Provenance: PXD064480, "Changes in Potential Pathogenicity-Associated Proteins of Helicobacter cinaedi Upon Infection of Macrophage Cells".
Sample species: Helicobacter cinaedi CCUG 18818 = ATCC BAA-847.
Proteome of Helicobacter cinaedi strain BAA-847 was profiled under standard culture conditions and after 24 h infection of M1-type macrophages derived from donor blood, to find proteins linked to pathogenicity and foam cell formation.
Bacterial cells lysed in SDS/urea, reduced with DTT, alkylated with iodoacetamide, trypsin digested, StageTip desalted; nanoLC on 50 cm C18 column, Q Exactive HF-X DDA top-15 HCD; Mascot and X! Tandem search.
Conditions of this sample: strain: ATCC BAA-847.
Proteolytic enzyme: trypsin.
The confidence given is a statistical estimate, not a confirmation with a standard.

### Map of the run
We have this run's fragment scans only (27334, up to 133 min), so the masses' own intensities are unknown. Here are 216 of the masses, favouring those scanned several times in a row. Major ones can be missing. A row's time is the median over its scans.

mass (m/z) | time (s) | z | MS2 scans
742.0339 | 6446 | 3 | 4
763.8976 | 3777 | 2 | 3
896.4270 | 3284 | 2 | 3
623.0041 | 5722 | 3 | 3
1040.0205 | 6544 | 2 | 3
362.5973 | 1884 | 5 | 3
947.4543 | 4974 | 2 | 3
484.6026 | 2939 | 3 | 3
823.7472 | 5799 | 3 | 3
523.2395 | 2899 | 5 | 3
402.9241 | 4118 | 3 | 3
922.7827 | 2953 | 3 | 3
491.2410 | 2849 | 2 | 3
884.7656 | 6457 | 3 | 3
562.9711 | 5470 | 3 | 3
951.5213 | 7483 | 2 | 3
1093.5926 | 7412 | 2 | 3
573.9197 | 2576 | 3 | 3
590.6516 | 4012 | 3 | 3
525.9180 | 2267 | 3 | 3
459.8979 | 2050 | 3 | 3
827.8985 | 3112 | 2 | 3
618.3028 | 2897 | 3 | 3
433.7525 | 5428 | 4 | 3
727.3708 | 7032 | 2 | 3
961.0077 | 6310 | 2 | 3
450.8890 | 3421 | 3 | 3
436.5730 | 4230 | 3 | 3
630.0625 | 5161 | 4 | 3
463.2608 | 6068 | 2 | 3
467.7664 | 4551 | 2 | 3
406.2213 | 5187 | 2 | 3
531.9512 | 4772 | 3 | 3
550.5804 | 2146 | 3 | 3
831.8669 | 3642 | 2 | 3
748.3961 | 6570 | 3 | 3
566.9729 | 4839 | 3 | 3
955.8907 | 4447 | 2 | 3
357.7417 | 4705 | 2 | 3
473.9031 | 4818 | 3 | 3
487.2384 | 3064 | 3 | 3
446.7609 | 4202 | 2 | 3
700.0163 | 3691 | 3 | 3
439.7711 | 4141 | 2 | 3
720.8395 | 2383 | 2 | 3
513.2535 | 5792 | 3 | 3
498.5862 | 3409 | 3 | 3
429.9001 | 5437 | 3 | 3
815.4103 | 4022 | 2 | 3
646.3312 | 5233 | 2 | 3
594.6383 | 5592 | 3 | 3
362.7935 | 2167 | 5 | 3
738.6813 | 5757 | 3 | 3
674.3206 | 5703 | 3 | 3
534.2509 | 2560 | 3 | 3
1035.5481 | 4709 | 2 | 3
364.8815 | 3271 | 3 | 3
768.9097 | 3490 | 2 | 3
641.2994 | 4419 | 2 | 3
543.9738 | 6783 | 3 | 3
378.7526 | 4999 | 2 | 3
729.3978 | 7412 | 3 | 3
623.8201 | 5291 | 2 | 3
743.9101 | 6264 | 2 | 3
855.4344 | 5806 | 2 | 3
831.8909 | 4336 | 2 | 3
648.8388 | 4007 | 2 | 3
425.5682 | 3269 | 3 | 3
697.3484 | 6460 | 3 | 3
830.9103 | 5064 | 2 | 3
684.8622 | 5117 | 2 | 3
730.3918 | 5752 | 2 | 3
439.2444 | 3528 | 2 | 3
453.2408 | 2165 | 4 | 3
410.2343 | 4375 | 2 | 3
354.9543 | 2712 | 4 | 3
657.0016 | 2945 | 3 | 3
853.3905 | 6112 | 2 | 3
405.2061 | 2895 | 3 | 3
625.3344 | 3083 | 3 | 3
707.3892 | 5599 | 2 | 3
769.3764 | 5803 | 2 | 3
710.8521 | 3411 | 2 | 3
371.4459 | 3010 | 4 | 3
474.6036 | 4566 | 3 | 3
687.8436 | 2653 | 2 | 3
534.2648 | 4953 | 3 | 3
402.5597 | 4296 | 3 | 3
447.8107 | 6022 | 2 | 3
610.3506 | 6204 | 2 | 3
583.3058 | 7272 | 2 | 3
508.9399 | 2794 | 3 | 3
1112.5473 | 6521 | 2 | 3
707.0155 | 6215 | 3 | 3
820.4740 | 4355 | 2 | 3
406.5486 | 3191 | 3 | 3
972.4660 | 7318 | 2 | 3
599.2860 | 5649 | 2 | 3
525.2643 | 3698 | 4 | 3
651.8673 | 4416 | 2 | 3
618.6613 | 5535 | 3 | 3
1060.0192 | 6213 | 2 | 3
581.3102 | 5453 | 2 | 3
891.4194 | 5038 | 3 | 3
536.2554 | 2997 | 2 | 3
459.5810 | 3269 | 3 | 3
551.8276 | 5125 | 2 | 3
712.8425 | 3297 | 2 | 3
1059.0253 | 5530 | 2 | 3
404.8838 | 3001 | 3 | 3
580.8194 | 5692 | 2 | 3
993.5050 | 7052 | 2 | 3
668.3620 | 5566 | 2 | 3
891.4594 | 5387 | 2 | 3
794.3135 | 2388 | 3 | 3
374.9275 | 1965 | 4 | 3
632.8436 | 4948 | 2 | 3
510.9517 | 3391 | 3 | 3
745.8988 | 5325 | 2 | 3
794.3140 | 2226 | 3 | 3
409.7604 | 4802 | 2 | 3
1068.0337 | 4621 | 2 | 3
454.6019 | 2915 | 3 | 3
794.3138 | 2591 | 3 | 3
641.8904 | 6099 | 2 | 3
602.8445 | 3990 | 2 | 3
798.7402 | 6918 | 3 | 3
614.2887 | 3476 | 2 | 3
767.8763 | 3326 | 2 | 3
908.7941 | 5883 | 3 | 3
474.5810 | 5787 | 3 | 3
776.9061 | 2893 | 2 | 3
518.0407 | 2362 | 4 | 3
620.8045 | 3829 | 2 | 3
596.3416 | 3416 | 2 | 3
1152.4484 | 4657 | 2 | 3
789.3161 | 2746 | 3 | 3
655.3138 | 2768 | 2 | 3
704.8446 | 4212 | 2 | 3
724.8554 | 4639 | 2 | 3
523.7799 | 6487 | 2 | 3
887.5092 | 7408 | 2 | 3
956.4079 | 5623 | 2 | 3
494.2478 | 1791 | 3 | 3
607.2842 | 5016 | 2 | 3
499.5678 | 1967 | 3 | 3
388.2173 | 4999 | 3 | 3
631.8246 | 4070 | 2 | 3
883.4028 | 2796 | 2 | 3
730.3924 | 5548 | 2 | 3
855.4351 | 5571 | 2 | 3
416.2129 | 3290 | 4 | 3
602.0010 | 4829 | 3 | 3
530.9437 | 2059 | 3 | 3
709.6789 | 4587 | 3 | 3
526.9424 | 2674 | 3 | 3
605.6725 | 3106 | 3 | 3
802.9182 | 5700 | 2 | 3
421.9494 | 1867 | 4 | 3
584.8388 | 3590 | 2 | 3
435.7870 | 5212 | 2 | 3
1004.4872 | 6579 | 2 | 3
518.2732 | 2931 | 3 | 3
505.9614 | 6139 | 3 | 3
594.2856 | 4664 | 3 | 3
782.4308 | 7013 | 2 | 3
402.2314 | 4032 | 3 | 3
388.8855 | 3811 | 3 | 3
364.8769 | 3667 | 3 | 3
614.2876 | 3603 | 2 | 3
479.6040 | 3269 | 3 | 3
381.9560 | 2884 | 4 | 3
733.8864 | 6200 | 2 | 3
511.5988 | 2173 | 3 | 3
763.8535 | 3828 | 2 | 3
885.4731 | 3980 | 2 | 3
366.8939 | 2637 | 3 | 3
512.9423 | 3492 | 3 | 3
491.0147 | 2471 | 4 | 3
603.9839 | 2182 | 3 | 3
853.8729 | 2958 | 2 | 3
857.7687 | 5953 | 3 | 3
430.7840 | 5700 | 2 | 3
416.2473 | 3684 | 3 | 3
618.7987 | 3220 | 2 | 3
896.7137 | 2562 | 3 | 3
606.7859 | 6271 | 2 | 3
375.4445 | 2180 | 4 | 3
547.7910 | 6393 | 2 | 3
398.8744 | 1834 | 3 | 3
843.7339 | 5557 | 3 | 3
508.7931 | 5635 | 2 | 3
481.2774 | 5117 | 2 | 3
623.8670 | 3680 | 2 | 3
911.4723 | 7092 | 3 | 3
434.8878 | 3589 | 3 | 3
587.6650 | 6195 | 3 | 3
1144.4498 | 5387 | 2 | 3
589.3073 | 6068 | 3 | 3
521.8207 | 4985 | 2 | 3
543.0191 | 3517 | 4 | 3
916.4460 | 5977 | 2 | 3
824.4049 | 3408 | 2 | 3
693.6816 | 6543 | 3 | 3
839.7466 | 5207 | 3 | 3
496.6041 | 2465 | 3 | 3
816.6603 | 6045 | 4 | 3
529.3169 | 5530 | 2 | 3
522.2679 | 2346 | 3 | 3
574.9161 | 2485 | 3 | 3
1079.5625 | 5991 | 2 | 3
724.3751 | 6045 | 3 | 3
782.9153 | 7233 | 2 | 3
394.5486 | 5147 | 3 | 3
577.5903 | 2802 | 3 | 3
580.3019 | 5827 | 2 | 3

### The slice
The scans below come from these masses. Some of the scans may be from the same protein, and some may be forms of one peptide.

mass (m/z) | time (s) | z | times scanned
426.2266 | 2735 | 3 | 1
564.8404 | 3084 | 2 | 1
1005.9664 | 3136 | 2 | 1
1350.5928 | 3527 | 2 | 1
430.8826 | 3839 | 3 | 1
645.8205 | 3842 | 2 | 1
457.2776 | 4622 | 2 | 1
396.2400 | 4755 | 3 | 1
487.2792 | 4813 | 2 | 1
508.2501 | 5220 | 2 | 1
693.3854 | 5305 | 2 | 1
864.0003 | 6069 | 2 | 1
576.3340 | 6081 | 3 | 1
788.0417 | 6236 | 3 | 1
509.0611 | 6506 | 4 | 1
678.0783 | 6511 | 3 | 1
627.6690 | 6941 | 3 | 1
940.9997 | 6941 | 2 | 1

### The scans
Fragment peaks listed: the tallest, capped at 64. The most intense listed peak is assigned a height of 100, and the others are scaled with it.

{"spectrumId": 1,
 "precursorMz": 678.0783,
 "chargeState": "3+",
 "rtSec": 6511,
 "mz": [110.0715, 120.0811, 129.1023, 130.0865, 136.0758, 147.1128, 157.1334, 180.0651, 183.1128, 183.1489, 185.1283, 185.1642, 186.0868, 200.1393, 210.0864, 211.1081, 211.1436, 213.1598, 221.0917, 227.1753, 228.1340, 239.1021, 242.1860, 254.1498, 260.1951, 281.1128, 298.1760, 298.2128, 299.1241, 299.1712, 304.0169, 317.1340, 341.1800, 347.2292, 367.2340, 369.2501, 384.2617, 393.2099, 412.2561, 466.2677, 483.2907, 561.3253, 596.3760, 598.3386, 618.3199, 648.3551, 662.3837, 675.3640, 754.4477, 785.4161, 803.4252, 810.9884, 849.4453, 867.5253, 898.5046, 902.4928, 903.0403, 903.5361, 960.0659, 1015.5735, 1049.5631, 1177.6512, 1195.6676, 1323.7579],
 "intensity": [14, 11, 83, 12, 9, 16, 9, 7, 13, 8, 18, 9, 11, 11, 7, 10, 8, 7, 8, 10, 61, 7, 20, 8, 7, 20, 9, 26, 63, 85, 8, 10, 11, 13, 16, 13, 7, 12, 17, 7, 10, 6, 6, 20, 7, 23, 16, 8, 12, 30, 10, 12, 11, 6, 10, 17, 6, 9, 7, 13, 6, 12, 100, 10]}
Candidates, best first:
#1 INALLALKPSLIHSVDSLK | 0.99
From: Pyridoxal phosphate homeostasis protein (HCBAA847_0881, A0AAI8MMP5)
Ion assignments: immonium H 110.0715, y1-H2O 129.1023, y1-NH3 130.0865, y1 147.1128, internal AL-CO 157.1334, internal AL 185.1283, internal NA 186.0868, a2 200.1393, b2-NH3 211.1081, internal LL 227.1753, b2 228.1340, y2-H2O 242.1860, y2 260.1951, internal PSL 298.1760, internal ALL 298.2128, b3 299.1712, y3 347.2292, internal ALLA 369.2501, a4 384.2617, y7^2 393.2099, b4 412.2561, y5 561.3253, b6 596.3760, y11^2 598.3386, y6 648.3551, y12^2 662.3837, y14^2 754.4477, y7 785.4161, y15^2 810.9884, y16^2 867.5253, y8 898.5046, y17^2 903.0403, y17^2 13C 903.5361, y18^2 960.0659, y11-H2O 1177.6512, y11 1195.6676, y12 1323.7579

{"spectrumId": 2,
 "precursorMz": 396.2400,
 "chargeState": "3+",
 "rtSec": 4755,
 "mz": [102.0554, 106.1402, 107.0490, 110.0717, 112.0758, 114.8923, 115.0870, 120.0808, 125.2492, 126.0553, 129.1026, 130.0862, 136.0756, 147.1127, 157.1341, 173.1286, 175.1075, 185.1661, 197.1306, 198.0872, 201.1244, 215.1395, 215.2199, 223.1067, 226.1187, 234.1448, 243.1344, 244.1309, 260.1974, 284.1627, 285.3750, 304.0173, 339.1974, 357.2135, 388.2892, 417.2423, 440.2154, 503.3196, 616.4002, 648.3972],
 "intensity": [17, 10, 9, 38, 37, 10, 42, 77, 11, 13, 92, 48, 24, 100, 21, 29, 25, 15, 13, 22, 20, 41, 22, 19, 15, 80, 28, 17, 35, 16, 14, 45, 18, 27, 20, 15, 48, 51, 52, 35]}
Candidates, best first:
#1 QSLEILDKLK | 0.95
From: SAM-dependent methyltransferase (HCBAA847_2171, A0AAI8QH65)
Ion assignments: immonium E 102.0554, y1-H2O 129.1026, y1-NH3 130.0862, y1 147.1127, b2-H2O 198.0872, y2 260.1974, internal LDK 357.2135, y3 388.2892, b4-H2O 440.2154, y4 503.3196, y5 616.4002

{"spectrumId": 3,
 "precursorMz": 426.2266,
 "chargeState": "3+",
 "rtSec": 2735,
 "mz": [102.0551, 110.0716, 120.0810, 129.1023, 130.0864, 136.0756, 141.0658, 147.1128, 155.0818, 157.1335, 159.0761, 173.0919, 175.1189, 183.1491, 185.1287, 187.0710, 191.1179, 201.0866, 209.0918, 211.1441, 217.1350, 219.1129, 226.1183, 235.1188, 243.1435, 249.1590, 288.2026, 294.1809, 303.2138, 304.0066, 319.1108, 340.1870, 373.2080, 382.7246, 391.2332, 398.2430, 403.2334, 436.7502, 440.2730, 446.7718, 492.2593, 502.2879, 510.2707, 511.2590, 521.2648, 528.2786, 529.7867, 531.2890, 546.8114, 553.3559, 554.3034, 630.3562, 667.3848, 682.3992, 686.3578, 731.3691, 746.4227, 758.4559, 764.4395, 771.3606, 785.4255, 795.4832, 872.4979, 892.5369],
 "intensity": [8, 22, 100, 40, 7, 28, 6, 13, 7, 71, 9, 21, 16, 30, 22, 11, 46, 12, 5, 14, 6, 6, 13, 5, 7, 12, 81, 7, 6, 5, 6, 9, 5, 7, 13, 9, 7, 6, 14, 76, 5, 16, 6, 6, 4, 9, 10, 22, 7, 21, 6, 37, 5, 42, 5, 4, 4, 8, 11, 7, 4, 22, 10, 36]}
Candidates, best first:
#1 AFGENKVQDLR | 0.99
From: Pyridoxal phosphate homeostasis protein (HCBAA847_0881, A0AAI8MMP5)
Ion assignments: immonium E 102.0551, immonium F 120.0810, y1 175.1189, a2 191.1179, b2 219.1129, y2 288.2026, y3 403.2334, y7^2 436.7502, y8-H2O^2 492.2593, y9-NH3^2 521.2648, y9^2 529.7867, y4 531.2890, y5 630.3562, y6 758.4559, y7 872.4979

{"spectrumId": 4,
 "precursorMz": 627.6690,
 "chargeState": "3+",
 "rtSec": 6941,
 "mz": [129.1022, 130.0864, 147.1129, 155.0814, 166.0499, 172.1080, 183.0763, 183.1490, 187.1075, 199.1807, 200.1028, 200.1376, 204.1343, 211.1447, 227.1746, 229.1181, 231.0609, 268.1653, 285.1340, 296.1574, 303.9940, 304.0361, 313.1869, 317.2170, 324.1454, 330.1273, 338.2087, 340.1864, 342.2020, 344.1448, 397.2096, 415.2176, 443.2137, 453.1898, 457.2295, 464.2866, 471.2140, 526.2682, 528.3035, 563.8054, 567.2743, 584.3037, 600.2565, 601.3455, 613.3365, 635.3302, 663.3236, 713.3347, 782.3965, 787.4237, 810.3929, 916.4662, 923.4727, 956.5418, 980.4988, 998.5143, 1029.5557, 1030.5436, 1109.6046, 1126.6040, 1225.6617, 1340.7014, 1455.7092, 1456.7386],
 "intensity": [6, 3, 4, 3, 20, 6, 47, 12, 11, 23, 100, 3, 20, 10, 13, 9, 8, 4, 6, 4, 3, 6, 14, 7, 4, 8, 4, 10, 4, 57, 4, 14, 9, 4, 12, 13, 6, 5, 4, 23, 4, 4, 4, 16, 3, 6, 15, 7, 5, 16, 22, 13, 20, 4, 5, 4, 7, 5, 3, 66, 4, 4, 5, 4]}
Candidates, best first:
#1 AQILDDVPLEWHFIGK | 0.99
From: Pyridoxal phosphate homeostasis protein (HCBAA847_0881, A0AAI8MMP5)
Ion assignments: y1-H2O 129.1022, y1-NH3 130.0864, y1 147.1129, a2 172.1080, b2-NH3 183.0763, internal PL-CO 183.1490, y2-NH3 187.1075, internal IL-CO 199.1807, b2 200.1028, y2 204.1343, internal PL 211.1447, internal IL 227.1746, internal LD 229.1181, internal DD 231.0609, internal HF 285.1340, b3-NH3 296.1574, b3 313.1869, y3 317.2170, internal WH 324.1454, internal DDV 330.1273, internal PLE 340.1864, internal ILD 342.2020, internal LDD 344.1448, internal LDDV 443.2137, internal EWH 453.1898, internal ILDD 457.2295, y4 464.2866, internal WHF 471.2140, internal PLEW 526.2682, y9^2 563.8054, internal EWHF 600.2565, y5 601.3455, y10^2 613.3365, internal PLEWH 663.3236, y6 787.4237, internal PLEWHF 810.3929, y7 916.4662, y8 1029.5557, y9 1126.6040, y10 1225.6617, y11 1340.7014

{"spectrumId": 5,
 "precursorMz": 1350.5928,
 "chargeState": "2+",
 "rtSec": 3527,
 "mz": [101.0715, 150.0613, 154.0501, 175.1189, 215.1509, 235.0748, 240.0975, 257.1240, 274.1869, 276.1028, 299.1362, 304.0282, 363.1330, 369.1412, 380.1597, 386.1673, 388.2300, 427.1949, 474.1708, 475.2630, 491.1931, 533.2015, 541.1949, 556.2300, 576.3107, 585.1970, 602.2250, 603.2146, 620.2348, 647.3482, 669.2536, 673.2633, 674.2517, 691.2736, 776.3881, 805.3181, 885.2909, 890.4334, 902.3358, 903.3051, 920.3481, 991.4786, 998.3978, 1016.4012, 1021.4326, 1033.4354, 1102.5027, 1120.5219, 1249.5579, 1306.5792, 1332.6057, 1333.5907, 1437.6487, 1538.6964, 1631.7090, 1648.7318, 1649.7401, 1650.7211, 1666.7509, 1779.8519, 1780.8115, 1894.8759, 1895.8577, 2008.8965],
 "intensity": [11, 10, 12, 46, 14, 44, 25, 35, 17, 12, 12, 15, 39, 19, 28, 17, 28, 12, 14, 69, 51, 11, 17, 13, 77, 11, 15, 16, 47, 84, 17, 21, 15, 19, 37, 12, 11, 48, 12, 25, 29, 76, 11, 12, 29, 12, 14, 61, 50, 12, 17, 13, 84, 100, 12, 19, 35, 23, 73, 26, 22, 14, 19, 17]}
Candidates, best first: unidentified

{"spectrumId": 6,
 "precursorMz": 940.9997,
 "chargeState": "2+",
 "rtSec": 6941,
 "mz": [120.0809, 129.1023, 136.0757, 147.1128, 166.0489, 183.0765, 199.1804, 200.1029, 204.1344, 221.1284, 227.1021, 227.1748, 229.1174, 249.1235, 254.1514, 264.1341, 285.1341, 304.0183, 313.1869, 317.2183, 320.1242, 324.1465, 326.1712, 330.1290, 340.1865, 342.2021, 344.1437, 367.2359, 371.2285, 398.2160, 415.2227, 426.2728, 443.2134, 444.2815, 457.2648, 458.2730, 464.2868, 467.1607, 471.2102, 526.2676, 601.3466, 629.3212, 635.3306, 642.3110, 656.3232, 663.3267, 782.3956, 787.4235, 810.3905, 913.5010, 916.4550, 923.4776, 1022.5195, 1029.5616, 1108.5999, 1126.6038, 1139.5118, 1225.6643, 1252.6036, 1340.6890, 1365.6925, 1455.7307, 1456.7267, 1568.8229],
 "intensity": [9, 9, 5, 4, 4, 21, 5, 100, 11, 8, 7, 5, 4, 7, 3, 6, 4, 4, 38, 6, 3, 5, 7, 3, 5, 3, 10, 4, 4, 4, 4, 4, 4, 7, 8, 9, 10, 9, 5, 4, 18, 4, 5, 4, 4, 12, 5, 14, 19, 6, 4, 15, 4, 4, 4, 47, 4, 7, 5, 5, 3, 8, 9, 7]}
Same neutral mass as scan 4, in a different charge state and at about the same time. The peaks in common include scan 4's y3, y4, y5, y6, y8, y9, y10 and y11.
Candidates, best first:
#1 AQILDDVPLEWHFIGK | 0.99
From: Pyridoxal phosphate homeostasis protein (HCBAA847_0881, A0AAI8MMP5)
Ion assignments: immonium F 120.0809, y1-H2O 129.1023, y1 147.1128, b2-NH3 183.0765, internal IL-CO 199.1804, b2 200.1029, y2 204.1344, internal IL 227.1748, internal LD 229.1174, internal HF 285.1341, b3 313.1869, y3 317.2183, internal WH 324.1465, internal DDV 330.1290, internal PLE 340.1865, internal ILD 342.2021, internal LDD 344.1437, internal HFI 398.2160, b4 426.2728, internal LDDV 443.2134, y4 464.2868, internal WHF 471.2102, internal PLEW 526.2676, y5 601.3466, b6 656.3232, internal PLEWH 663.3267, y6 787.4235, internal PLEWHF 810.3905, y8 1029.5616, y9-H2O 1108.5999, y9 1126.6038, y10 1225.6643, y11 1340.6890, y12 1455.7307, y12 13C 1456.7267, y13 1568.8229

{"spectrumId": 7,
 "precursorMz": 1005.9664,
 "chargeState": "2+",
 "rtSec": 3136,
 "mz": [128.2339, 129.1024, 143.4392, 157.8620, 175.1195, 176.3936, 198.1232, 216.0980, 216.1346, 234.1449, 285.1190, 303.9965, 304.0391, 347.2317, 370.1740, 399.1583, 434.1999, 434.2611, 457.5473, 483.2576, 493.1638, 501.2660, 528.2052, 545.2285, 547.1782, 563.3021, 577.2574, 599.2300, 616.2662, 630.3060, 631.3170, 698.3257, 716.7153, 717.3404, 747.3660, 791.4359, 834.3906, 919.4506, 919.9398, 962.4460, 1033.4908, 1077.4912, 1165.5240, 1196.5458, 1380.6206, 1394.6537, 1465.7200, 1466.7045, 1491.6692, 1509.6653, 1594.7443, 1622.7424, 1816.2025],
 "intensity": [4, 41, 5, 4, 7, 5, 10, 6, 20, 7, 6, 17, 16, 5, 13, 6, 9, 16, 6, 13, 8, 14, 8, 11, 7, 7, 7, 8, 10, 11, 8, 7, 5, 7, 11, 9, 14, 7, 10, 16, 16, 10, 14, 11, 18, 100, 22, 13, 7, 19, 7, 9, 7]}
Candidates, best first: unknown

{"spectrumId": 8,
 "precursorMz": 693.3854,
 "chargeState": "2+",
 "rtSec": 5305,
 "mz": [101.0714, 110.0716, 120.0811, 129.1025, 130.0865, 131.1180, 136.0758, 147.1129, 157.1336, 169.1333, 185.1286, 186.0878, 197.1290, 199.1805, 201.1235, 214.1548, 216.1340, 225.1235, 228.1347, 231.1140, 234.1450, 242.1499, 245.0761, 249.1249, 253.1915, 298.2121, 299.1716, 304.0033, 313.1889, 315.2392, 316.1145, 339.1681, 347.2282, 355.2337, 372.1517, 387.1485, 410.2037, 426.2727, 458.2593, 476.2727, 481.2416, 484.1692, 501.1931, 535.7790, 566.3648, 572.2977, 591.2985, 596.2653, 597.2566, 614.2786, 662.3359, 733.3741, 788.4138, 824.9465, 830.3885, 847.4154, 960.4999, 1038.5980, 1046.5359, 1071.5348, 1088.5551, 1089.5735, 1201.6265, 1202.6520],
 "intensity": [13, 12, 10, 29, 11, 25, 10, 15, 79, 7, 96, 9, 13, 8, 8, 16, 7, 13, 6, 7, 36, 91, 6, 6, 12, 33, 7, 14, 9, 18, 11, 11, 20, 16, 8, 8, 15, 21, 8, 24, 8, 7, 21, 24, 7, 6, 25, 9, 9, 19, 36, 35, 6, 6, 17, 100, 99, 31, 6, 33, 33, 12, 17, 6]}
Candidates, best first:
#1 ALLQINAADEISK | 0.99
From: Pyridoxal phosphate homeostasis protein (HCBAA847_0881, A0AAI8MMP5)
Ion assignments: immonium Q 101.0714, y1-H2O 129.1025, y1-NH3 130.0865, y1 147.1129, a2 157.1336, b2 185.1286, internal NA 186.0878, internal IS 201.1235, internal LQ-CO 214.1548, y2-H2O 216.1340, internal IN 228.1347, y2 234.1450, internal LQ 242.1499, internal DE 245.0761, b3 298.2121, internal INA 299.1716, internal ADE 316.1145, y3 347.2282, internal LLQ 355.2337, internal NAAD 372.1517, internal AADE 387.1485, b4 426.2727, y4-H2O 458.2593, y4 476.2727, y10-H2O^2 535.7790, y5 591.2985, y6 662.3359, y7 733.3741, y8-NH3 830.3885, y8 847.4154, y9 960.4999, y10-NH3 1071.5348, y10 1088.5551

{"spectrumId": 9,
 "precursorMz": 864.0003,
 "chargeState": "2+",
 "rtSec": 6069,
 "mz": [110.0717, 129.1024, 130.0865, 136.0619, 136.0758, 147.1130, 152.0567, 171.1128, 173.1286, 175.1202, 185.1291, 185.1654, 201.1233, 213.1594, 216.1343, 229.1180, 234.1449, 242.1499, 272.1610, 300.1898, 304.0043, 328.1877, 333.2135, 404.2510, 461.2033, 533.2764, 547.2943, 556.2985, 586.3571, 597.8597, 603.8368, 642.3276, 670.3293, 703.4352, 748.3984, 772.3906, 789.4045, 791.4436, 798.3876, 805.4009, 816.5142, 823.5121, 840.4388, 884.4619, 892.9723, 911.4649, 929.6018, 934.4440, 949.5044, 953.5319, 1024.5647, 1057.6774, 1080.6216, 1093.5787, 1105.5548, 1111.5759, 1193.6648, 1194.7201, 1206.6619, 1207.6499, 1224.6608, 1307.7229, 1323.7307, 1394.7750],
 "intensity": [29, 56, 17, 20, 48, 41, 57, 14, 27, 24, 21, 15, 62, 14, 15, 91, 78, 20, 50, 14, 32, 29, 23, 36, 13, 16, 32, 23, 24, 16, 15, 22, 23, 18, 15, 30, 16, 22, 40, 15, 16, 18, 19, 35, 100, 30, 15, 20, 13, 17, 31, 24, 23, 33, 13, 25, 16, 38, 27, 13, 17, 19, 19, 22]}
Candidates, best first:
#1 LAYNAHQIISLVAVSK | 0.99
From: Pyridoxal phosphate homeostasis protein (HCBAA847_0881, A0AAI8MMP5)
Ion assignments: immonium H 110.0717, y1-H2O 129.1024, y1-NH3 130.0865, immonium Y 136.0758, y1 147.1130, internal VA 171.1128, internal IS-CO 173.1286, b2 185.1291, internal LV-CO 185.1654, internal IS 201.1233, internal LV 213.1594, y2-H2O 216.1343, y2 234.1449, internal QI 242.1499, internal SLV 300.1898, y3 333.2135, y4 404.2510, b5 533.2764, b10-H2O^2 547.2943, b10^2 556.2985, y11^2 597.8597, b11-H2O^2 603.8368, b6 670.3293, y7 703.4352, b7 798.3876, y8 816.5142, b8 911.4649, y9 929.6018, b9 1024.5647, y10 1057.6774, b10-H2O 1093.5787, b10 1111.5759, y11 1194.7201, b11-H2O 1206.6619, b11-NH3 1207.6499, b11 1224.6608, b12 1323.7307, b13 1394.7750

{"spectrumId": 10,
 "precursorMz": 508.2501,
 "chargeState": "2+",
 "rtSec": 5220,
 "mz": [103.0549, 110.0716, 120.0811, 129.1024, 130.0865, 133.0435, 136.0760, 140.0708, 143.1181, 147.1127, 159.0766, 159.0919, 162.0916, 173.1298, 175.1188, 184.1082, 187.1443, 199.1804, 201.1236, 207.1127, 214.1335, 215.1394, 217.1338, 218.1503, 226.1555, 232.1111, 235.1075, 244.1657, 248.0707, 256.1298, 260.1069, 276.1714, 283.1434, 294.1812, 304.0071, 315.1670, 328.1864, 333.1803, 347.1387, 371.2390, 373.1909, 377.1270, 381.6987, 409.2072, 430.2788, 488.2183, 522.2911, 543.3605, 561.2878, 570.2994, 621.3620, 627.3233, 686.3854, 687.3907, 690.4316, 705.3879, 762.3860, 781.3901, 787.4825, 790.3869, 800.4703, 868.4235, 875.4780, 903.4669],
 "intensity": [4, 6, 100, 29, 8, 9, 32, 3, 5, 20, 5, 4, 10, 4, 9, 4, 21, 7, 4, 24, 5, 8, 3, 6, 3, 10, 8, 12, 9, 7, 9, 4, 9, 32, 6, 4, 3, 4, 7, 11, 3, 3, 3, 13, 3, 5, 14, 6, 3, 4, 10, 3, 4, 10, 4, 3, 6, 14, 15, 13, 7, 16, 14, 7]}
Candidates, best first:
#1 FSC[Carbamidomethyl]VLDFK | 0.99
From: SAM-dependent methyltransferase (HCBAA847_2171, A0AAI8QH65)
Ion assignments: immonium F 120.0811, y1-H2O 129.1024, y1-NH3 130.0865, immonium C(cam) 133.0435, y1 147.1127, a2 207.1127, internal C[Carbamidomethyl]V-CO 232.1111, b2 235.1075, internal SC[Carbamidomethyl] 248.0707, internal C[Carbamidomethyl]V 260.1069, y2-H2O 276.1714, y2 294.1812, internal VLD 328.1864, internal SC[Carbamidomethyl]V 347.1387, internal C[Carbamidomethyl]VL 373.1909, b3-H2O 377.1270, y3 409.2072, internal C[Carbamidomethyl]VLD 488.2183, y4 522.2911, y5 621.3620, y6 781.3901, y7 868.4235
Likely also present: QTPFLALAR/2 at m/z 508.80, with y1 175.1188, y4 430.2788, y5 543.3605, y6 690.4316, y7 787.4825

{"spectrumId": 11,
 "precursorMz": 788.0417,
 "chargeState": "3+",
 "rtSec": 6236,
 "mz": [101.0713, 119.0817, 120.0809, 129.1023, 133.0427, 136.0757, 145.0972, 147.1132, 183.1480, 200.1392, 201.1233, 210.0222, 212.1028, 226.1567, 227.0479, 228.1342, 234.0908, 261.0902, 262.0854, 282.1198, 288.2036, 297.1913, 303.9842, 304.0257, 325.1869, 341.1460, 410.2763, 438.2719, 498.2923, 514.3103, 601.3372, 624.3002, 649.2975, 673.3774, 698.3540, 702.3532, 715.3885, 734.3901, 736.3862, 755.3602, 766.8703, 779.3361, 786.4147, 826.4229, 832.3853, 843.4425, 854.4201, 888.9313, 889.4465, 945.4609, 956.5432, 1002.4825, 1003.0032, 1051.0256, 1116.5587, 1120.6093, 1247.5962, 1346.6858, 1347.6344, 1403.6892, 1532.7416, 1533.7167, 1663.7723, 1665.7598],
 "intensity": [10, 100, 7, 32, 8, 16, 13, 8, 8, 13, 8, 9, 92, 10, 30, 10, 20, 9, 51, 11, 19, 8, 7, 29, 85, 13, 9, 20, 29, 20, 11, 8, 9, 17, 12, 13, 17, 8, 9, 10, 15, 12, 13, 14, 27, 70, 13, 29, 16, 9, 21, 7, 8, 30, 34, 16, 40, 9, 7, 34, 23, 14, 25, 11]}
Candidates, best first:
#1 TC[Carbamidomethyl]PNIIMEGVMC[Carbamidomethyl]IGANSPNRK | 0.99
From: Pyridoxal phosphate homeostasis protein (HCBAA847_0881, A0AAI8MMP5)
Ion assignments: y1-H2O 129.1023, immonium C(cam) 133.0427, y1 147.1132, internal NI-CO 200.1392, internal PN 212.1028, internal NI 228.1342, a2 234.0908, internal ME 261.0902, b2 262.0854, internal PNI 325.1869, internal PNII 438.2719, y4 514.3103, y5 601.3372, y11^2 624.3002, y6-NH3 698.3540, y13^2 702.3532, y6 715.3885, y14^2 766.8703, y7 786.4147, y8-NH3 826.4229, y15^2 832.3853, y8 843.4425, y16^2 888.9313, y17^2 945.4609, y9 956.5432, y18^2 1002.4825, y19^2 1051.0256, y10 1116.5587, y11 1247.5962, y12 1346.6858, y13 1403.6892, y14 1532.7416, y15 1663.7723

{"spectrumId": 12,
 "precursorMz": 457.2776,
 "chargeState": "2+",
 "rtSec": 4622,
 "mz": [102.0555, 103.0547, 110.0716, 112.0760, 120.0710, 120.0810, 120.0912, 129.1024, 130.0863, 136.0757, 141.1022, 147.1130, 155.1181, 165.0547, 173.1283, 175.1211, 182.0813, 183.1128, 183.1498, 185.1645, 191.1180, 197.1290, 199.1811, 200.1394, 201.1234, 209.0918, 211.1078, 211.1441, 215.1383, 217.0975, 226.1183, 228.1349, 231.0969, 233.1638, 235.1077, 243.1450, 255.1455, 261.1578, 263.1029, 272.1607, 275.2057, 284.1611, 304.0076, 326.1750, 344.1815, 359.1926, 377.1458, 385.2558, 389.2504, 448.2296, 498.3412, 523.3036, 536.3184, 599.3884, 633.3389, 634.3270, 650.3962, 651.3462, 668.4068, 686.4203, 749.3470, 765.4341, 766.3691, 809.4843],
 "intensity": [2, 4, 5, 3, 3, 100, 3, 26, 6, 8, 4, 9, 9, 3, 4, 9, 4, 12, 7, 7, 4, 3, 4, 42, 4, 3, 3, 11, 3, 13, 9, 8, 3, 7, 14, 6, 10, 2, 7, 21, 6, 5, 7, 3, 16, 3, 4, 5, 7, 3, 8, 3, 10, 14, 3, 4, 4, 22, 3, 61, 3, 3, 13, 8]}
Candidates, best first:
#1 NLSTLLPR | 0.99
From: SAM-dependent methyltransferase (HCBAA847_2171, A0AAI8QH65)
Ion assignments: y1 175.1211, a2 200.1394, b2-NH3 211.1078, b2 228.1349, y2-NH3 255.1455, y3 385.2558, y4 498.3412, y5 599.3884, y6-H2O 668.4068, y6 686.4203

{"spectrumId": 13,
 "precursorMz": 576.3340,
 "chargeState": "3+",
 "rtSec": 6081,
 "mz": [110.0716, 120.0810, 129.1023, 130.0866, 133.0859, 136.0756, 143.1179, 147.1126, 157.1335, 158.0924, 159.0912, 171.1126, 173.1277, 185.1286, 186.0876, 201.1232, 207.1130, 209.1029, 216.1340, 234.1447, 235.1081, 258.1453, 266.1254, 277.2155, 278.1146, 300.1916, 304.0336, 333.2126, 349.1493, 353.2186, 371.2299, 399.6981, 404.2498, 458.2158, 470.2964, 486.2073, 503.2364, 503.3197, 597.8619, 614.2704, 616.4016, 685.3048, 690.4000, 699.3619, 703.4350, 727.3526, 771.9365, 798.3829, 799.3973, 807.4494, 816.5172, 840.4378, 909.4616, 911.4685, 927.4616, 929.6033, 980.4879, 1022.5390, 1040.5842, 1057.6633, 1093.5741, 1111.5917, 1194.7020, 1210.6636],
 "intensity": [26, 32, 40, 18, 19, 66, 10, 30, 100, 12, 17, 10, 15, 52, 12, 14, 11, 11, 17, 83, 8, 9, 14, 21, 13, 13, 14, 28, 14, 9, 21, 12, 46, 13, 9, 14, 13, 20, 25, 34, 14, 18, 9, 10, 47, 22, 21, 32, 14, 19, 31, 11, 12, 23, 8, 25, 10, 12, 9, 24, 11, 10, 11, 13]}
Same neutral mass as scan 9, in a different charge state and at about the same time. Recurring here: that scan's y2, y3, y4, y7, y8, y9, y10 and y11^2.
Candidates, best first:
#1 LAYNAHQIISLVAVSK | 0.99
From: Pyridoxal phosphate homeostasis protein (HCBAA847_0881, A0AAI8MMP5)
Ion assignments: immonium H 110.0716, y1-H2O 129.1023, y1-NH3 130.0866, immonium Y 136.0756, internal VA-CO 143.1179, y1 147.1126, a2 157.1335, internal NA-CO 158.0924, internal VA 171.1126, internal IS-CO 173.1277, b2 185.1286, internal NA 186.0876, internal IS 201.1232, internal AY-CO 207.1130, internal AH 209.1029, y2-H2O 216.1340, y2 234.1447, internal AY 235.1081, internal AVS 258.1453, internal HQ 266.1254, internal YN 278.1146, y6-NH3^2 300.1916, y3 333.2126, internal AYN 349.1493, internal SLVA 371.2299, b7^2 399.6981, y4 404.2498, internal YNAH 486.2073, y5 503.3197, y11^2 597.8619, y6 616.4016, y13^2 690.4000, y7 703.4350, y14^2 771.9365, b7 798.3829, y15^2 807.4494, y8 816.5172, b8 911.4685, y9 929.6033, y10 1057.6633, b10-H2O 1093.5741, b10 1111.5917

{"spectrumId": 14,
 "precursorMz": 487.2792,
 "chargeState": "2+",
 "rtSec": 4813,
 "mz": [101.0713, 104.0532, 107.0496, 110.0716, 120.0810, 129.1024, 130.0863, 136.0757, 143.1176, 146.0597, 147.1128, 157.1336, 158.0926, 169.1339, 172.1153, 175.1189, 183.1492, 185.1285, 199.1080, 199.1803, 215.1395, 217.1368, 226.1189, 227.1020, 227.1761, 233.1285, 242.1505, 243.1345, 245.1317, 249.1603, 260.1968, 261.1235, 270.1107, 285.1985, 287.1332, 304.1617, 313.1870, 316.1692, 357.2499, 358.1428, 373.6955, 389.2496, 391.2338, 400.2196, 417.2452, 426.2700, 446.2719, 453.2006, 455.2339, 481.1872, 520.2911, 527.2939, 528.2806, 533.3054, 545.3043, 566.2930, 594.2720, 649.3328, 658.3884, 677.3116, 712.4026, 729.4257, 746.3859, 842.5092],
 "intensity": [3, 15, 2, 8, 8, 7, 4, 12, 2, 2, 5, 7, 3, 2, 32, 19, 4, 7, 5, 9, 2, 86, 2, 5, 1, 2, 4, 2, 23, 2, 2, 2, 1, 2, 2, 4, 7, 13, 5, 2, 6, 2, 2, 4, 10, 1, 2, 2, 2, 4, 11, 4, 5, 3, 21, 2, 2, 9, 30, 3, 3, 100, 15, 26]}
Candidates, best first:
#1 MLALQLER | 0.99
From: Pyridoxal phosphate homeostasis protein (HCBAA847_0881, A0AAI8MMP5)
Ion assignments: immonium Q 101.0713, immonium M 104.0532, internal LA-CO 157.1336, y1-NH3 158.0926, y1 175.1189, internal LA 185.1285, internal LE-CO 215.1395, a2 217.1368, internal LQ 242.1505, internal LE 243.1345, b2 245.1317, y2-NH3 287.1332, y2 304.1617, internal ALQ 313.1870, b3 316.1692, y3-NH3 400.2196, y3 417.2452, internal LALQ 426.2700, y4-H2O 527.2939, y4-NH3 528.2806, y4 545.3043, y5 658.3884, y6-NH3 712.4026, y6 729.4257, y7 842.5092

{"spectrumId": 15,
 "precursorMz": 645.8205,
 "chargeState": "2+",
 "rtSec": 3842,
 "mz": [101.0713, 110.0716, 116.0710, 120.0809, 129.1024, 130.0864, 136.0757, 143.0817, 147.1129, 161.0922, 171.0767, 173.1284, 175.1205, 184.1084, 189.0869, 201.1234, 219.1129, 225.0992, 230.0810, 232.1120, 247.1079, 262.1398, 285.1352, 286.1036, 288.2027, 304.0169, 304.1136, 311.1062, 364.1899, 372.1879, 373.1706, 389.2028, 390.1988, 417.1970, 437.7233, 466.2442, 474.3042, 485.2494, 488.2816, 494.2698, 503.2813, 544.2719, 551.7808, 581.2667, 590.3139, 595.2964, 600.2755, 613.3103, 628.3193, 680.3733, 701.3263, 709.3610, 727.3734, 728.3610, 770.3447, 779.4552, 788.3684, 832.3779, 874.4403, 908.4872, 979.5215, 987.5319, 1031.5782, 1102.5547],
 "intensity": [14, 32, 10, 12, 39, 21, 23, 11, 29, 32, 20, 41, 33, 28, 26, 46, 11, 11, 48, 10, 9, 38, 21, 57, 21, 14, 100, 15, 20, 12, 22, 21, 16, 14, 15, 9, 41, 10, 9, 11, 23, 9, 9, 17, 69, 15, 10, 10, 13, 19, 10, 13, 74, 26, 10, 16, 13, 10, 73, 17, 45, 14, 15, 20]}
Candidates, best first:
#1 TSDIFHSLQDK | 0.99
From: Pyridoxal phosphate homeostasis protein (HCBAA847_0881, A0AAI8MMP5)
Ion assignments: immonium Q 101.0713, immonium H 110.0716, immonium F 120.0809, y1-H2O 129.1024, y1-NH3 130.0864, y1 147.1129, a2 161.0922, b2-H2O 171.0767, internal SL-CO 173.1284, b2 189.0869, internal SL 201.1234, internal HS 225.0992, y2 262.1398, internal FH 285.1352, b3-H2O 286.1036, b3 304.1136, y6^2 364.1899, y3-H2O 372.1879, y3-NH3 373.1706, a4 389.2028, y3 390.1988, b4 417.1970, y7^2 437.7233, internal HSLQ 466.2442, internal IFHS 485.2494, y8^2 494.2698, y4 503.2813, y9^2 551.7808, y5 590.3139, y10^2 595.2964, b6 701.3263, y6-H2O 709.3610, y6 727.3734, b7-H2O 770.3447, y7 874.4403, y8 987.5319, y9 1102.5547

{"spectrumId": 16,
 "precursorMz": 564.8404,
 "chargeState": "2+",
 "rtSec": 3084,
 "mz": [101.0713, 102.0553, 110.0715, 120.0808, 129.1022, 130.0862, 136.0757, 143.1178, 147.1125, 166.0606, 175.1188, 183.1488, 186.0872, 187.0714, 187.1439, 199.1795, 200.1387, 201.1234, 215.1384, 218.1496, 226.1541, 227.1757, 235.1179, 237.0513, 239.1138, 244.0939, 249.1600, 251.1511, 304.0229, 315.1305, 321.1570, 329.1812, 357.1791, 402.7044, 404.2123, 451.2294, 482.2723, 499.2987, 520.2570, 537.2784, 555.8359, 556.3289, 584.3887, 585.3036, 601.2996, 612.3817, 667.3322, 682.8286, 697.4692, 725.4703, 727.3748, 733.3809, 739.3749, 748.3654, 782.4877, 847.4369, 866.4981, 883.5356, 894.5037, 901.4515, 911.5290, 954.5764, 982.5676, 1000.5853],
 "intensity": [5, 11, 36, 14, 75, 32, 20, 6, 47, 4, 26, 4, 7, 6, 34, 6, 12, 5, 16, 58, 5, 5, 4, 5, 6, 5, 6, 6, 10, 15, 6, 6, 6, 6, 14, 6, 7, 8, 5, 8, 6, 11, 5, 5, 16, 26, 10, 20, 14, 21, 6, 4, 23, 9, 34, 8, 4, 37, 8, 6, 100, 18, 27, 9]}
Candidates, best first:
#1 RLQTLLGEAK | 0.99
From: Pyridoxal phosphate homeostasis protein (HCBAA847_0881, A0AAI8MMP5)
Ion assignments: immonium Q 101.0713, immonium E 102.0553, y1-H2O 129.1022, y1-NH3 130.0862, y1 147.1125, internal GE 187.0714, internal TL-CO 187.1439, internal LL-CO 199.1795, y2-H2O 200.1387, y2-NH3 201.1234, internal TL 215.1384, y2 218.1496, internal LL 227.1757, y3-H2O 329.1812, y4 404.2123, b4-NH3 482.2723, b4 499.2987, parent-H2O^2 555.8359, parent-NH3^2 556.3289, a5 584.3887, b5 612.3817, a6 697.4692, b6 725.4703, b7 782.4877, a8 883.5356, b8-NH3 894.5037, b8 911.5290, a9 954.5764, b9 982.5676

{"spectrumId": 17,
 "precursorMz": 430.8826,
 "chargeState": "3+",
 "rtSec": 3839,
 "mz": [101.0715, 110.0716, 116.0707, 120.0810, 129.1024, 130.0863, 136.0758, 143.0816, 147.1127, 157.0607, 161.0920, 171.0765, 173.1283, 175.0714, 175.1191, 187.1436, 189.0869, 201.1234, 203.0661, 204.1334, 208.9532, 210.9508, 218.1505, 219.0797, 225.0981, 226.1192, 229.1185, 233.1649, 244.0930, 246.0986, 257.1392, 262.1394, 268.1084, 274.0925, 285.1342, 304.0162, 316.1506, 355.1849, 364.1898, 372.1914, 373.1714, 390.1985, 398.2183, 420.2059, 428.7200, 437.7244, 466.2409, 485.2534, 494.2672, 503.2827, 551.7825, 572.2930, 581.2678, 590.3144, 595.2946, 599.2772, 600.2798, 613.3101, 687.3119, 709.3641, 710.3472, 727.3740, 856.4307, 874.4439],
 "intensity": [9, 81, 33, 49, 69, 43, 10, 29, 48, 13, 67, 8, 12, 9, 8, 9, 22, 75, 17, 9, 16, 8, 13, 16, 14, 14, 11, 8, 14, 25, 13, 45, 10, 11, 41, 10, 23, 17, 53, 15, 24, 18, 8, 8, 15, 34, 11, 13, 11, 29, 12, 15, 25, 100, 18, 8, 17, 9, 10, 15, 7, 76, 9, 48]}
Same neutral mass as scan 15, at another charge and at about the same time. Recurring here: that scan's y5, y6, y6^2, y7, y7^2, y8^2, y9^2 and y10^2.
Candidates, best first:
#1 TSDIFHSLQDK | 0.99
From: Pyridoxal phosphate homeostasis protein (HCBAA847_0881, A0AAI8MMP5)
Ion assignments: immonium Q 101.0715, immonium H 110.0716, immonium F 120.0810, y1-H2O 129.1024, y1-NH3 130.0863, y1 147.1127, a2 161.0920, b2-H2O 171.0765, internal SL-CO 173.1283, internal SD-CO 175.0714, b2 189.0869, internal SL 201.1234, internal SD 203.0661, internal HS 225.0981, internal DI 229.1185, internal QD 244.0930, internal FH-CO 257.1392, y2 262.1394, internal FH 285.1342, internal SDI 316.1506, y6-H2O^2 355.1849, y6^2 364.1898, y3-H2O 372.1914, y3-NH3 373.1714, y3 390.1985, internal IFH 398.2183, y7-H2O^2 428.7200, y7^2 437.7244, internal HSLQ 466.2409, internal IFHS 485.2534, y8^2 494.2672, y4 503.2827, y9^2 551.7825, y5 590.3144, y10^2 595.2946, y6-H2O 709.3641, y6-NH3 710.3472, y6 727.3740, y7-H2O 856.4307, y7 874.4439

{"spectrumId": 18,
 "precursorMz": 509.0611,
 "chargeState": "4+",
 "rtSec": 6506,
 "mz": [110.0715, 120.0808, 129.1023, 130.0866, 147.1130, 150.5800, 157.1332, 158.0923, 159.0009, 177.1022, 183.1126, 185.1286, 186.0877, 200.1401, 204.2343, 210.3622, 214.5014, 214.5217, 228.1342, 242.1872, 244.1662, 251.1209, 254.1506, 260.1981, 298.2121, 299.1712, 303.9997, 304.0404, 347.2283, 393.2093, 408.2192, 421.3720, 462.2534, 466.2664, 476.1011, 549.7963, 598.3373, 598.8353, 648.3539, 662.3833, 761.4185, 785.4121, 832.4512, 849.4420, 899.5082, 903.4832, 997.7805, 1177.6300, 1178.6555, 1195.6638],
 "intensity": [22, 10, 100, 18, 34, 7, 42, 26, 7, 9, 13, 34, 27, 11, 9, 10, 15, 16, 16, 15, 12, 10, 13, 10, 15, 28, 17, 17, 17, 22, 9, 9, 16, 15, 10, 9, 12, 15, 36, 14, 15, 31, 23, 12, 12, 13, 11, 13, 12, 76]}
Candidates, best first:
#1 INALLALKPSLIHSVDSLK with an M+1 precursor | 0.99
From: Pyridoxal phosphate homeostasis protein (HCBAA847_0881, A0AAI8MMP5)
Ion assignments: immonium H 110.0715, y1-H2O 129.1023, y1-NH3 130.0866, y1 147.1130, a2 200.1401, b2 228.1342, y2-H2O 242.1872, y2 260.1981, internal ALL 298.2121, b3 299.1712, y3 347.2283, y7^2 393.2093, y4 462.2534, y11^2 598.3373, y11^2 13C 598.8353, y6 648.3539, y12^2 662.3833, y7 785.4121, y11 1195.6638

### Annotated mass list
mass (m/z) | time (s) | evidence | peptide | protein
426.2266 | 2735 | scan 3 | AFGENKVQDLR | Pyridoxal phosphate homeostasis protein (A0AAI8MMP5)
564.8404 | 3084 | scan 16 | RLQTLLGEAK | Pyridoxal phosphate homeostasis protein (A0AAI8MMP5)
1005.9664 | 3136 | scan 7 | unlabelled | -
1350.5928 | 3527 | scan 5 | unlabelled | -
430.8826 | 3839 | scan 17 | TSDIFHSLQDK | Pyridoxal phosphate homeostasis protein (A0AAI8MMP5)
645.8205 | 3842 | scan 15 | TSDIFHSLQDK | Pyridoxal phosphate homeostasis protein (A0AAI8MMP5)
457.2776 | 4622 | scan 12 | NLSTLLPR | SAM-dependent methyltransferase (A0AAI8QH65)
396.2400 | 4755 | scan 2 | QSLEILDKLK | SAM-dependent methyltransferase (A0AAI8QH65)
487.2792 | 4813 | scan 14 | MLALQLER | Pyridoxal phosphate homeostasis protein (A0AAI8MMP5)
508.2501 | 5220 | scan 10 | FSC[Carbamidomethyl]VLDFK | SAM-dependent methyltransferase (A0AAI8QH65)
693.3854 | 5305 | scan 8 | ALLQINAADEISK | Pyridoxal phosphate homeostasis protein (A0AAI8MMP5)
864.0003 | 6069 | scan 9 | LAYNAHQIISLVAVSK | Pyridoxal phosphate homeostasis protein (A0AAI8MMP5)
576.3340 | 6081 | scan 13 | LAYNAHQIISLVAVSK | Pyridoxal phosphate homeostasis protein (A0AAI8MMP5)
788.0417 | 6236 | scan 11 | TC[Carbamidomethyl]PNIIMEGVMC[Carbamidomethyl]IGANSPNRK | Pyridoxal phosphate homeostasis protein (A0AAI8MMP5)
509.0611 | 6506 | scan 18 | INALLALKPSLIHSVDSLK with an M+1 precursor | Pyridoxal phosphate homeostasis protein (A0AAI8MMP5)
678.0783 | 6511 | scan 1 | INALLALKPSLIHSVDSLK | Pyridoxal phosphate homeostasis protein (A0AAI8MMP5)
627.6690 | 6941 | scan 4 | AQILDDVPLEWHFIGK | Pyridoxal phosphate homeostasis protein (A0AAI8MMP5)
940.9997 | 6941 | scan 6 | AQILDDVPLEWHFIGK | Pyridoxal phosphate homeostasis protein (A0AAI8MMP5)

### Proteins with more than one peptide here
- Scans 1, 3, 4, 6, 8, 9, 11, 13, 14, 15, 16, 17 and 18: 9 peptides of Pyridoxal phosphate homeostasis protein (HCBAA847_0881, A0AAI8MMP5). These scans cover residues 1-8, 18-33, 50-60, 63-78, 84-102, 110-119, 122-134, 152-172 and 181-191 of its 225 residues.
- Scans 2, 10 and 12: 3 peptides of SAM-dependent methyltransferase (HCBAA847_2171, A0AAI8QH65). These scans cover residues 116-123 and 180-197 of its 366 residues.